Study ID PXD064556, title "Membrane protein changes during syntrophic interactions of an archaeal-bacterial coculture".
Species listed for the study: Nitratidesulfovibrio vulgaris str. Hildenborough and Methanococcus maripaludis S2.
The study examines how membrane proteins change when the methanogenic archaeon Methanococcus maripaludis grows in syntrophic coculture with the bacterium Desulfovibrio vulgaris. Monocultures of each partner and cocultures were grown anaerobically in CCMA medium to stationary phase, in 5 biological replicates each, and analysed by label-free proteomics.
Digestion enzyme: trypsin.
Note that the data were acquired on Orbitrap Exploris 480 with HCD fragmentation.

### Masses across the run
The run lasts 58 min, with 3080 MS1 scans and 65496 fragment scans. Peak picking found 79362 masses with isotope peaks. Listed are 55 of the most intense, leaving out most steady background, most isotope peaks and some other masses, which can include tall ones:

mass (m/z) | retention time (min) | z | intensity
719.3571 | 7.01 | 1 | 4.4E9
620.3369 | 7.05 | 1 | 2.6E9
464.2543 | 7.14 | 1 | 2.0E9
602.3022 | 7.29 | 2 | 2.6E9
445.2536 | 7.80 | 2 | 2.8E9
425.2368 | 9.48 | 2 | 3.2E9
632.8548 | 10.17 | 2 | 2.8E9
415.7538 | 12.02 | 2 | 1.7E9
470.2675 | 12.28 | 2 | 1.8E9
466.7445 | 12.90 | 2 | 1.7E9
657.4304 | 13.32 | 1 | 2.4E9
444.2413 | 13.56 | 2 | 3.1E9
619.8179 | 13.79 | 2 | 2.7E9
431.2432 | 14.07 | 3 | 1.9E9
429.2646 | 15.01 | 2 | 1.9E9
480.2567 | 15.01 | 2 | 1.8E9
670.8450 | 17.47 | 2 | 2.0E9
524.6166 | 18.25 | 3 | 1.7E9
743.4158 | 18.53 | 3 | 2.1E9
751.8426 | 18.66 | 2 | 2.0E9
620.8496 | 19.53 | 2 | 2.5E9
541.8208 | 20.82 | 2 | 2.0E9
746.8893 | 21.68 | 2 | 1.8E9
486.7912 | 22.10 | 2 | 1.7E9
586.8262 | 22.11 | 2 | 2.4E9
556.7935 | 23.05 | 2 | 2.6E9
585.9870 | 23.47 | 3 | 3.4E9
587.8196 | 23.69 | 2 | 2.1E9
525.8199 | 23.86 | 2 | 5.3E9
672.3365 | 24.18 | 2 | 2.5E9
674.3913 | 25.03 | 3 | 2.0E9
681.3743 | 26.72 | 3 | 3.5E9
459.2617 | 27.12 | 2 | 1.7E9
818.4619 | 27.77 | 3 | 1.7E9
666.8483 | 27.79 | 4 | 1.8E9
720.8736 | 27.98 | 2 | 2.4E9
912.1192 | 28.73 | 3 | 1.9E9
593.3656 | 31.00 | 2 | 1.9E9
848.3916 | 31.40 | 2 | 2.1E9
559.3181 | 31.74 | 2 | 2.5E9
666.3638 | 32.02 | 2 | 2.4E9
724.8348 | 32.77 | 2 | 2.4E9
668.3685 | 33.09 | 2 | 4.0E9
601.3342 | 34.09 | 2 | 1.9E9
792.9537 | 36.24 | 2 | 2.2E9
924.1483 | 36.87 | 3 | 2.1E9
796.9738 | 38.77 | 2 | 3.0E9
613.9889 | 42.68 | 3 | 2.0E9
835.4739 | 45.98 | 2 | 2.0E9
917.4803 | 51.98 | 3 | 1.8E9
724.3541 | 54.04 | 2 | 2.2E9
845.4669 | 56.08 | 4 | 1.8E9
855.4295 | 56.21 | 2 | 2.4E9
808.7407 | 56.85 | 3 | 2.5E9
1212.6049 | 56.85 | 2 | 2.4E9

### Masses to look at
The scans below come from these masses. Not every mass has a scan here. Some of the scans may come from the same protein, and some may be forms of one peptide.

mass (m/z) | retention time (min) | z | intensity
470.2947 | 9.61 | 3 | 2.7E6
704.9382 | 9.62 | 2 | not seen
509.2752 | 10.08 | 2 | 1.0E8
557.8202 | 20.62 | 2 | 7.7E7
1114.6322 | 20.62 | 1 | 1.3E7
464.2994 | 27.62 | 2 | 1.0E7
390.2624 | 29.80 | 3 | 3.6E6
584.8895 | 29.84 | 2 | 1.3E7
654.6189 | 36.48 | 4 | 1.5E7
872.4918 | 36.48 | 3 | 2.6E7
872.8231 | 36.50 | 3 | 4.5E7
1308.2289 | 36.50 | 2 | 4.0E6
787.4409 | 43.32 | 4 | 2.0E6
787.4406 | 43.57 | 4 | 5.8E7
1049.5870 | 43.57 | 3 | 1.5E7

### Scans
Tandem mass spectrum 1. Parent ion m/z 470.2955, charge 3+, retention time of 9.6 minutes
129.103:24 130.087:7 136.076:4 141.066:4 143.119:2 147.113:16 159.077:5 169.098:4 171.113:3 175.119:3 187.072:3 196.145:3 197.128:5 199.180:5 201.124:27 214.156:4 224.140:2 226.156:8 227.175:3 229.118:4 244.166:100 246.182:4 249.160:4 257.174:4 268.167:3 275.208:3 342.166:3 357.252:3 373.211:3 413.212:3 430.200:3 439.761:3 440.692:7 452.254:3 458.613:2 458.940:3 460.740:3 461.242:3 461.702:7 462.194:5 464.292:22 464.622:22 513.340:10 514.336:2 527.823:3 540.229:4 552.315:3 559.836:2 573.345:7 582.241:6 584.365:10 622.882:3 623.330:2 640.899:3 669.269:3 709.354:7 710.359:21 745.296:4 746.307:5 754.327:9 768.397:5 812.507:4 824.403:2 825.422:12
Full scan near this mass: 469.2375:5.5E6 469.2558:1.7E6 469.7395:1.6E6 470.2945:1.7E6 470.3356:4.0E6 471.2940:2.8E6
Proposed peptides:
1. QLLNKGNKPAVVK (99%)
Peak annotations: 129.10 = y1-H2O, 130.09 = y1-NH3, 147.11 = y1, 214.16 = a2, 224.14 = b2-H2O, 246.18 = y2, 257.17 = y5++, 268.17 = int. PAV, 439.76 = b8-H2O++, 452.25 = b4-NH3, 464.29 = precursor-H2O+++, 464.62 = precursor-NH3+++, 513.34 = y5, 527.82 = y10++, 573.35 = b11-H2O++, 584.37 = y11++, 622.88 = b12-H2O++, 812.51 = y8

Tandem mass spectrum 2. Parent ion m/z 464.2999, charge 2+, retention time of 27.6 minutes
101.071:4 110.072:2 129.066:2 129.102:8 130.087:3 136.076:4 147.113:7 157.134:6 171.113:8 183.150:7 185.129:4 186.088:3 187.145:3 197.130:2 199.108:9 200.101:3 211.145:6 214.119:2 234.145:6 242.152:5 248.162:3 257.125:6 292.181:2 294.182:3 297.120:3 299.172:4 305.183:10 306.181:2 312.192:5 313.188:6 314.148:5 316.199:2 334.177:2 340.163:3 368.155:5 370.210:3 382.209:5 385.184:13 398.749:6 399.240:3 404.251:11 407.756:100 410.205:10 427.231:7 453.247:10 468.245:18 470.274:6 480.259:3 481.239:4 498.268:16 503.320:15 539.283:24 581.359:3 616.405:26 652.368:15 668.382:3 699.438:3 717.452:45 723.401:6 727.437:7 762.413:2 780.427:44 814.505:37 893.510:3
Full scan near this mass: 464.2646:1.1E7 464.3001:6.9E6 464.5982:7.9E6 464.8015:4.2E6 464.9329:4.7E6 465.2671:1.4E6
Proposed peptides:
1. IPTLVGLSK (99%)
Peak annotations: 129.10 = y1-H2O, 130.09 = y1-NH3, 147.11 = y1, 183.15 = a2, 199.11 = int. PT, 211.15 = b2, 234.15 = y2, 294.18 = b3-H2O, 312.19 = b3, 398.75 = y8-H2O++, 399.24 = y8-NH3++, 404.25 = y4, 407.76 = y8++, 503.32 = y5, 616.41 = y6, 699.44 = y7-H2O, 717.45 = y7, 814.51 = y8
Looks chimeric with: IGGAQAIGALAYGTK (3+, m/z 464.26): 171.11 = b2, 248.16 = y2, 299.17 = b4, 305.18 = y3, 427.23 = b5, 468.25 = y4, 498.27 = b6, 539.28 = y5, 652.37 = y6, 723.40 = y7, 780.43 = y8, 893.51 = y9

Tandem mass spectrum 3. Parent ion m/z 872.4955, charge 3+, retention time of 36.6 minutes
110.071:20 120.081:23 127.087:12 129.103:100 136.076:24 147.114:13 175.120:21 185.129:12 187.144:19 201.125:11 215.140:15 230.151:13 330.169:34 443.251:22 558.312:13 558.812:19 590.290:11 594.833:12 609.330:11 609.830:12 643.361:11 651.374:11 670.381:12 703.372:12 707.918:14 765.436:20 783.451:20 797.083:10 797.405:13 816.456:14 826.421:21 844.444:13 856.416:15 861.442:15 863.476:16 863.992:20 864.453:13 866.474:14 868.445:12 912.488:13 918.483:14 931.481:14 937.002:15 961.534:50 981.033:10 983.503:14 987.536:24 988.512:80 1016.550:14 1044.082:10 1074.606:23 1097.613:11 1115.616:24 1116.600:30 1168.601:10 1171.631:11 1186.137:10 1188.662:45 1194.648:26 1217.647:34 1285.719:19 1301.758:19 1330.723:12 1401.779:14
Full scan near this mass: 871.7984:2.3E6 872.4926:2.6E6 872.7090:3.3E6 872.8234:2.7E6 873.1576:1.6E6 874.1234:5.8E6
Proposed peptides:
1. KVGPFLTSADVVAITKGDIISQAER (90%)
Peak annotations: 120.08 = imm(F), 175.12 = y1, 558.31 = b11++, 558.81 = y10++, 590.29 = y5, 609.33 = y11++, 609.83 = y11++ isotope, 643.36 = b13++, 703.37 = y6, 816.46 = y7, 866.47 = precursor-H2O+++, 931.48 = y8, 937.00 = y18++, 987.54 = y19++, 988.51 = y9, 1016.55 = b10, 1044.08 = y20++, 1097.61 = b11-H2O, 1115.62 = b11, 1116.60 = y10, 1186.14 = y23-NH3++, 1194.65 = y23++, 1217.65 = y11, 1285.72 = b13, 1330.72 = y12, 1401.78 = y13
Looks chimeric with: TLDLLNISEKELISR (2+, m/z 872.50): 215.14 = b2, 330.17 = b3, 443.25 = b4, 670.38 = b6, 961.53 = y8, 1188.66 = y10

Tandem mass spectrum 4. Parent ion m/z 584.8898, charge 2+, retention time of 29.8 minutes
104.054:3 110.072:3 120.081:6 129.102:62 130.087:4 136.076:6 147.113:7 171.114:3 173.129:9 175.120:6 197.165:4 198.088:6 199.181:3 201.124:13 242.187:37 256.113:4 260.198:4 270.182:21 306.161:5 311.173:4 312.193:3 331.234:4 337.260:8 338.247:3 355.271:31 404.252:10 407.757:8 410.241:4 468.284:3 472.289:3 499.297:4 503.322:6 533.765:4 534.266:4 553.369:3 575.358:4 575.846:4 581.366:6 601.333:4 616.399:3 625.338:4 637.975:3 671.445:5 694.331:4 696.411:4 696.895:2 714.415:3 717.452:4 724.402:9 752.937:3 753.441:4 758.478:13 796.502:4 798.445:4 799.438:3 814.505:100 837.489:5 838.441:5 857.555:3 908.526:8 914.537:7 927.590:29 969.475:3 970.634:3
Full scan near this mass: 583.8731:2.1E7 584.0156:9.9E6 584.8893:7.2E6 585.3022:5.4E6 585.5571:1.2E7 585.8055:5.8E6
Relative to scan 2, the neutral mass is about 241.18 Da heavier. Shared peaks include that scan's y1, y4, y5, y6, y7, y8 and y8++. Shifted by that mass: scan 2's b3 to 553.37 (b5 here).
Proposed peptides:
1. LKIPTLVGLSK (98%)
Peak annotations: 129.10 = y1-H2O, 130.09 = y1-NH3, 147.11 = y1, 171.11 = int. GL, 173.13 = int. LS-CO, 201.12 = int. LS, 242.19 = b2, 270.18 = int. LVG, 312.19 = int. IPT, 337.26 = b3-H2O, 338.25 = b3-NH3, 355.27 = b3, 404.25 = y4, 407.76 = y8++, 468.28 = int. PTLVG, 503.32 = y5, 553.37 = b5, 581.37 = int. PTLVGL, 616.40 = y6, 717.45 = y7, 814.51 = y8, 927.59 = y9

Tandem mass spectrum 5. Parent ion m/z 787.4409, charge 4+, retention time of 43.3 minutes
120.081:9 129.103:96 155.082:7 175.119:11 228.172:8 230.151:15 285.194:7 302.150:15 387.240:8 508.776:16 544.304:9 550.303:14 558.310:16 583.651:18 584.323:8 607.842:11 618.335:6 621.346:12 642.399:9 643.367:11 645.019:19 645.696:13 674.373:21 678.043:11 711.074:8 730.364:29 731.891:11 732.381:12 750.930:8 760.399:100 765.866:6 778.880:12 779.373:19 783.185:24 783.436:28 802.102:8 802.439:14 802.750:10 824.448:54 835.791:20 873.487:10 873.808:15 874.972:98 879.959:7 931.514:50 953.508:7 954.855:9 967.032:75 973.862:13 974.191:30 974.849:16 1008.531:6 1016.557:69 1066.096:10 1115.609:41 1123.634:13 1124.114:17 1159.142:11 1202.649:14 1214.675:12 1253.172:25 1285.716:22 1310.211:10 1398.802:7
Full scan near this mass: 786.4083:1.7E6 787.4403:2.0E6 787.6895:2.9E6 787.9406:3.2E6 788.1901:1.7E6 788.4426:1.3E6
Relative to scan 3, the neutral mass is about 531.27 Da heavier. Recurring here: scan 3's b10, b11, b11++, b13, b13++ and y1. Shifted by that mass, divided by the ion's charge: that scan's y10++ to 824.45 (y14++ here), y11++ to 874.97 (y15++ here), y18++ to 1202.65 (y22++ here), y19++ to 1253.17 (y23++ here).
Proposed peptides:
1. KVGPFLTSADVVAITKGDIISQAEREVFR (99%)
Peak annotations: 120.08 = imm(F), 155.08 = int. GP, 175.12 = y1, 228.17 = b2, 230.15 = int. TK, 285.19 = b3, 302.15 = int. GPF, 508.78 = b10++, 550.30 = y4, 558.31 = b11++, 583.65 = y15+++, 607.84 = b12++, 621.35 = y16+++, 642.40 = b6, 643.37 = b13++, 645.02 = y17+++, 674.37 = y11++, 678.04 = y18+++, 711.07 = y19+++, 731.89 = y12++, 760.40 = y13++, 783.19 = precursor-NH3++++, 783.44 = precursor-NH3++++ isotope, 802.10 = y22+++, 802.44 = y22+++ isotope, 824.45 = y14++, 835.79 = y23+++, 873.49 = y24+++, 874.97 = y15++, 931.51 = y16++, 954.86 = y26+++, 967.03 = y17++, 973.86 = y27+++, 974.19 = y27+++ isotope, 1016.56 = b10, 1066.10 = y19++, 1115.61 = b11, 1159.14 = y21++, 1202.65 = y22++, 1214.68 = b12, 1253.17 = y23++, 1285.72 = b13, 1398.80 = b14

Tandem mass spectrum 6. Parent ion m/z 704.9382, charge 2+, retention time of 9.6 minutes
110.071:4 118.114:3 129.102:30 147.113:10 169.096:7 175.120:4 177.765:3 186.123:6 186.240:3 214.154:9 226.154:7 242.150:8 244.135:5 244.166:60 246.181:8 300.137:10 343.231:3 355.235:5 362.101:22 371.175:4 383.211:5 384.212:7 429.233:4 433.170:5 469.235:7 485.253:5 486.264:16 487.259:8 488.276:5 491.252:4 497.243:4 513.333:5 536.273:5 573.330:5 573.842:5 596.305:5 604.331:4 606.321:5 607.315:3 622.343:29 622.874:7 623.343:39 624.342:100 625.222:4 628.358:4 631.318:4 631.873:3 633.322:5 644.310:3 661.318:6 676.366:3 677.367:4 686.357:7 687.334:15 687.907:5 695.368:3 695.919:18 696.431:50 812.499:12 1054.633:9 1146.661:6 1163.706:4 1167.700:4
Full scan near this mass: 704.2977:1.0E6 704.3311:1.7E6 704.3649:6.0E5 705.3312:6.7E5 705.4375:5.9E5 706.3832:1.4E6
The same neutral mass as scan 1, in a different charge state and at about the same time. Recurring here: scan 1's y1, y2, y5 and y8.
Proposed peptides:
1. QLLNKGNKPAVVK (99%)
Peak annotations: 129.10 = y1-H2O, 147.11 = y1, 214.15 = a2, 242.15 = b2, 246.18 = y2, 355.24 = b3, 513.33 = y5, 573.84 = b11-NH3++, 622.87 = b12-H2O++, 631.87 = b12++, 695.92 = precursor-H2O++, 696.43 = precursor-NH3++, 812.50 = y8, 1054.63 = y10, 1146.66 = b11-NH3, 1163.71 = b11, 1167.70 = y11

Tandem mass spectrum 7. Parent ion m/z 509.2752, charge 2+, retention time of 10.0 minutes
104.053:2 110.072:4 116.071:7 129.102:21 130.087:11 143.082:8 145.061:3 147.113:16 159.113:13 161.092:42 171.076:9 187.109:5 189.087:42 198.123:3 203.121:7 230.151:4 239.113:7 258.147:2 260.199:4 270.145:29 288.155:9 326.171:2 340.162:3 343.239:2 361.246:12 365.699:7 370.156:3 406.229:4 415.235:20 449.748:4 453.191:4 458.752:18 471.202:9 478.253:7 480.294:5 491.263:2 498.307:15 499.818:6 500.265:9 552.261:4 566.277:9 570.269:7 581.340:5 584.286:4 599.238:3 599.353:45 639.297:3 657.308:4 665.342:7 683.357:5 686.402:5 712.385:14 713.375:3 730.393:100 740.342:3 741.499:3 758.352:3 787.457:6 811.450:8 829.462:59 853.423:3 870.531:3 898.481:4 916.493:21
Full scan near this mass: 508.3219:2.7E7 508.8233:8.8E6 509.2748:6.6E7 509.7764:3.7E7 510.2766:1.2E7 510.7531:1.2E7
Proposed peptides:
1. TSVMTHTIK (99%)
Peak annotations: 104.05 = imm(M), 110.07 = imm(H), 129.10 = y1-H2O, 130.09 = y1-NH3, 147.11 = y1, 159.11 = int. SV-CO, 161.09 = a2, 171.08 = b2-H2O, 187.11 = int. SV, 189.09 = b2, 239.11 = int. TH, 260.20 = y2, 270.15 = b3-H2O, 288.16 = b3, 340.16 = int. THT, 343.24 = y3-H2O, 361.25 = y3, 365.70 = y6++, 370.16 = int. MTH, 406.23 = y7-H2O++, 415.24 = y7++, 449.75 = y8-H2O++, 458.75 = y8++, 471.20 = int. MTHT, 480.29 = y4-H2O, 498.31 = y4, 500.27 = precursor-H2O++, 581.34 = y5-H2O, 599.35 = y5, 639.30 = b6-H2O, 657.31 = b6, 712.39 = y6-H2O, 730.39 = y6, 740.34 = b7-H2O, 758.35 = b7, 811.45 = y7-H2O, 829.46 = y7, 853.42 = b8-H2O, 898.48 = y8-H2O, 916.49 = y8

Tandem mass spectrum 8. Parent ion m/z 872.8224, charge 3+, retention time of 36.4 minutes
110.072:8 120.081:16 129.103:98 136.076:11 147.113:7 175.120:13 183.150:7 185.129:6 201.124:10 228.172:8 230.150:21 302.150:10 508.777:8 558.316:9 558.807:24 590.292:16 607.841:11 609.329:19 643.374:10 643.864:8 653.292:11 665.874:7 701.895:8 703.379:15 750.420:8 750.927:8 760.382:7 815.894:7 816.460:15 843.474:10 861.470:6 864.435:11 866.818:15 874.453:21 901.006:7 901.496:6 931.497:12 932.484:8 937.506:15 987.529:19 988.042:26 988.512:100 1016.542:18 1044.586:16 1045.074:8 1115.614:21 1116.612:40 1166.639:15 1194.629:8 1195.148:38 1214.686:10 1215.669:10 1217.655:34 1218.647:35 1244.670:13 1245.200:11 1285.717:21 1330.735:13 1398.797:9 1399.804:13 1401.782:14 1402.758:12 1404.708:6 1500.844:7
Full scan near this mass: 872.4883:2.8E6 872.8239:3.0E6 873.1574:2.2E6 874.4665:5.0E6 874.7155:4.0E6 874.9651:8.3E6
Proposed peptides:
1. KVGPFLTSADVVAITKGDIISQAER selected as M+1 (99%)
Peak annotations: 120.08 = imm(F), 175.12 = y1, 185.13 = int. AI, 201.12 = int. IS, 228.17 = b2, 230.15 = int. TK, 302.15 = int. GPF, 508.78 = b10++, 558.32 = b11++, 558.81 = y10++, 590.29 = y5, 607.84 = b12++, 609.33 = y11++, 643.37 = b13++, 665.87 = y12++, 703.38 = y6, 750.42 = b15++, 750.93 = y14++, 816.46 = y7, 866.82 = precursor-NH3+++, 931.50 = y8, 987.53 = y19++, 988.51 = y9, 1016.54 = b10, 1115.61 = b11, 1116.61 = y10, 1194.63 = y23++, 1214.69 = b12, 1217.66 = y11, 1285.72 = b13, 1330.74 = y12, 1398.80 = b14, 1399.80 = b14 isotope, 1401.78 = y13, 1500.84 = y14

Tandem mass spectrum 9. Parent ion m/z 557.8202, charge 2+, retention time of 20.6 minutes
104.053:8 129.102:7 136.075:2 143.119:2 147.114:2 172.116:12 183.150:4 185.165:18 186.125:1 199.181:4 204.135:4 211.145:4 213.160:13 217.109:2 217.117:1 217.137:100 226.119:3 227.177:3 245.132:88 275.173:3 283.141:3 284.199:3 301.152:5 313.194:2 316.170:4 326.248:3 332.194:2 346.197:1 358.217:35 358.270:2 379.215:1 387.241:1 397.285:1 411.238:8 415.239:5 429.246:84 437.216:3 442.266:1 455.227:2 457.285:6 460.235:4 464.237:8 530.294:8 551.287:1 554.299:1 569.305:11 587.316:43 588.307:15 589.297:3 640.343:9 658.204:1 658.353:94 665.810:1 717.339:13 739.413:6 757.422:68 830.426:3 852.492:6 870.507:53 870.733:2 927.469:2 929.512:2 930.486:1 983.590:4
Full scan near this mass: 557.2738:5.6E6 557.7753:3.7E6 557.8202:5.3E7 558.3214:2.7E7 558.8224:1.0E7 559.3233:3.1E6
Proposed peptides:
1. MIIVAGTPGAGK (99%)
Peak annotations: 104.05 = imm(M), 129.10 = y1-H2O, 147.11 = y1, 185.17 = int. IV-CO, 186.13 = y2-H2O, 199.18 = int. II-CO, 204.14 = y2, 213.16 = int. IV, 217.14 = a2, 226.12 = int. PGA, 227.18 = int. II, 245.13 = b2, 275.17 = y3, 283.14 = int. PGAG, 284.20 = int. IVA, 332.19 = y4, 358.22 = b3, 379.22 = y9++, 397.29 = int. IIVA, 429.25 = y5, 457.29 = b4, 530.29 = y6, 569.31 = y7-H2O, 587.32 = y7, 640.34 = y8-H2O, 658.35 = y8, 739.41 = y9-H2O, 757.42 = y9, 852.49 = y10-H2O, 870.51 = y10, 983.59 = y11
Looks chimeric with: ADPLEGAPMGR (2+, m/z 557.27): 460.24 = y4, 717.34 = y7, 830.43 = y8, 927.47 = y9

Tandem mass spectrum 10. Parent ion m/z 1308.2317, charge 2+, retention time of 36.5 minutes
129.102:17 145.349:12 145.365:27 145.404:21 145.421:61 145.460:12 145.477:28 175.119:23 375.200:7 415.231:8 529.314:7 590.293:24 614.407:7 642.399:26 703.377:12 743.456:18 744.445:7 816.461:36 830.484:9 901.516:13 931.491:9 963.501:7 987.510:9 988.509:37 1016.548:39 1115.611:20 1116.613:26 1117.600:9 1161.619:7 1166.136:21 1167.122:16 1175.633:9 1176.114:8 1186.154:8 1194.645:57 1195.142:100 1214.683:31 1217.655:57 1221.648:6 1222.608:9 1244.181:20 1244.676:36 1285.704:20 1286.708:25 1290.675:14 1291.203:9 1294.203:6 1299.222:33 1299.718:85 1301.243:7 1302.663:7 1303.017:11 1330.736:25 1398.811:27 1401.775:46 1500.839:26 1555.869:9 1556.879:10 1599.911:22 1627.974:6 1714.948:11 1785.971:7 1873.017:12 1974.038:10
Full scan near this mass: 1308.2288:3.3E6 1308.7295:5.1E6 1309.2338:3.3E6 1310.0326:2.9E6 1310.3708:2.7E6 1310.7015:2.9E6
The same neutral mass as scan 3, in a different charge state and at about the same time. The peaks in common include scan 3's y7, y8, y9, y10, y11, y12, y13 and y23++.
Proposed peptides:
1. KVGPFLTSADVVAITKGDIISQAER (99%)
Peak annotations: 175.12 = y1, 375.20 = y3, 529.31 = b5, 590.29 = y5, 614.41 = a6, 642.40 = b6, 703.38 = y6, 743.46 = b7, 816.46 = y7, 830.48 = b8, 901.52 = b9, 931.49 = y8, 988.51 = y9, 1016.55 = b10, 1115.61 = b11, 1116.61 = y10, 1117.60 = y21++, 1166.14 = y22++, 1194.65 = y23++, 1195.14 = y23++ isotope, 1214.68 = b12, 1217.66 = y11, 1244.18 = y24++, 1244.68 = y24++ isotope, 1285.70 = b13, 1286.71 = b13 isotope, 1299.22 = precursor-H2O++, 1299.72 = precursor-NH3++, 1330.74 = y12, 1398.81 = b14, 1401.78 = y13, 1500.84 = y14, 1599.91 = y15, 1714.95 = y16, 1785.97 = y17, 1873.02 = y18, 1974.04 = y19

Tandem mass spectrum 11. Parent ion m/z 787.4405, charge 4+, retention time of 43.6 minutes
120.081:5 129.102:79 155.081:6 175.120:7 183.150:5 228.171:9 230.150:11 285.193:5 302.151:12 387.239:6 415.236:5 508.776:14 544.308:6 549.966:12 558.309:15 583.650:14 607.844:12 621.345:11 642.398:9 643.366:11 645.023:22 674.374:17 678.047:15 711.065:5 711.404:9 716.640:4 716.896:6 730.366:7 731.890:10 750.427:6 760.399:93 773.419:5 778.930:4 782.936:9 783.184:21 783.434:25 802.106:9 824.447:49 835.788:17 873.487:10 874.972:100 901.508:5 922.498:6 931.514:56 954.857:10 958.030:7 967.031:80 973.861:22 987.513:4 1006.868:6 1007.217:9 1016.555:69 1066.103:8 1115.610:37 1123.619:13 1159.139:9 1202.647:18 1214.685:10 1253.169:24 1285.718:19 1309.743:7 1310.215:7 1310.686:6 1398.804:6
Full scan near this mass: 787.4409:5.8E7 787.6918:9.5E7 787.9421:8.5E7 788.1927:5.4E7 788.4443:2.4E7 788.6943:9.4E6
Same precursor as scan 5 and at about the same time. Recurring here: scan 5's y21++, y22++, y22+++, y23++, y23+++, y24+++, y26+++ and y27+++.
Proposed peptides:
1. KVGPFLTSADVVAITKGDIISQAEREVFR (99%)
Peak annotations: 120.08 = imm(F), 155.08 = int. GP, 175.12 = y1, 228.17 = b2, 230.15 = int. TK, 285.19 = b3, 302.15 = int. GPF, 415.24 = int. GPFL, 508.78 = b10++, 549.97 = y14+++, 558.31 = b11++, 583.65 = y15+++, 607.84 = b12++, 621.35 = y16+++, 642.40 = b6, 643.37 = b13++, 645.02 = y17+++, 674.37 = y11++, 678.05 = y18+++, 711.07 = y19+++, 711.40 = y19+++ isotope, 731.89 = y12++, 750.43 = b15++, 760.40 = y13++, 782.94 = precursor-H2O++++, 783.18 = precursor-NH3++++, 783.43 = precursor-NH3++++ isotope, 802.11 = y22+++, 824.45 = y14++, 835.79 = y23+++, 873.49 = y24+++, 874.97 = y15++, 901.51 = b9, 922.50 = y25+++, 931.51 = y16++, 954.86 = y26+++, 958.03 = y17-H2O++, 967.03 = y17++, 973.86 = y27+++, 1016.56 = b10, 1066.10 = y19++, 1115.61 = b11, 1123.62 = y20++, 1159.14 = y21++, 1202.65 = y22++, 1214.69 = b12, 1253.17 = y23++, 1285.72 = b13, 1398.80 = b14

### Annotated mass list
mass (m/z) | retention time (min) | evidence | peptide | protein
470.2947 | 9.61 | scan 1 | QLLNKGNKPAVVK | ATP binding putative nickel incorporation protein (Q6M0J9)
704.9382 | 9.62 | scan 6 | QLLNKGNKPAVVK | ATP binding putative nickel incorporation protein (Q6M0J9)
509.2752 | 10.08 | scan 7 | TSVMTHTIK | ATP binding putative nickel incorporation protein (Q6M0J9)
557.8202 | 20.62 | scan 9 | MIIVAGTPGAGK | ATP binding putative nickel incorporation protein (Q6M0J9)
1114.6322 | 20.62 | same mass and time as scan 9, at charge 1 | MIIVAGTPGAGK | ATP binding putative nickel incorporation protein (Q6M0J9)
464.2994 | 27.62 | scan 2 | IPTLVGLSK | ATP binding putative nickel incorporation protein (Q6M0J9)
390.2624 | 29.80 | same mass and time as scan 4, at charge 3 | LKIPTLVGLSK | ATP binding putative nickel incorporation protein (Q6M0J9)
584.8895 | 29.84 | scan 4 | LKIPTLVGLSK | ATP binding putative nickel incorporation protein (Q6M0J9)
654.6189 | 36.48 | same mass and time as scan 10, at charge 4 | KVGPFLTSADVVAITKGDIISQAER | ATP binding putative nickel incorporation protein (Q6M0J9)
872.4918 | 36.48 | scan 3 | KVGPFLTSADVVAITKGDIISQAER | ATP binding putative nickel incorporation protein (Q6M0J9)
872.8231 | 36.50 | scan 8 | KVGPFLTSADVVAITKGDIISQAER selected as M+1 | ATP binding putative nickel incorporation protein (Q6M0J9)
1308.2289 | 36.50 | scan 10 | KVGPFLTSADVVAITKGDIISQAER | ATP binding putative nickel incorporation protein (Q6M0J9)
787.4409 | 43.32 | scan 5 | KVGPFLTSADVVAITKGDIISQAEREVFR | ATP binding putative nickel incorporation protein (Q6M0J9)
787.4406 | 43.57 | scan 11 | KVGPFLTSADVVAITKGDIISQAEREVFR | ATP binding putative nickel incorporation protein (Q6M0J9)
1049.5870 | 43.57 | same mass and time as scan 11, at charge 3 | KVGPFLTSADVVAITKGDIISQAEREVFR | ATP binding putative nickel incorporation protein (Q6M0J9)

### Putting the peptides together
- Scans 1, 2, 3, 4, 5, 6, 7, 8, 9, 10 and 11: 7 peptides of ATP binding putative nickel incorporation protein (MMP0271, Q6M0J9). These scans cover residues 1-34, 49-59 and 121-149 of its 232 residues.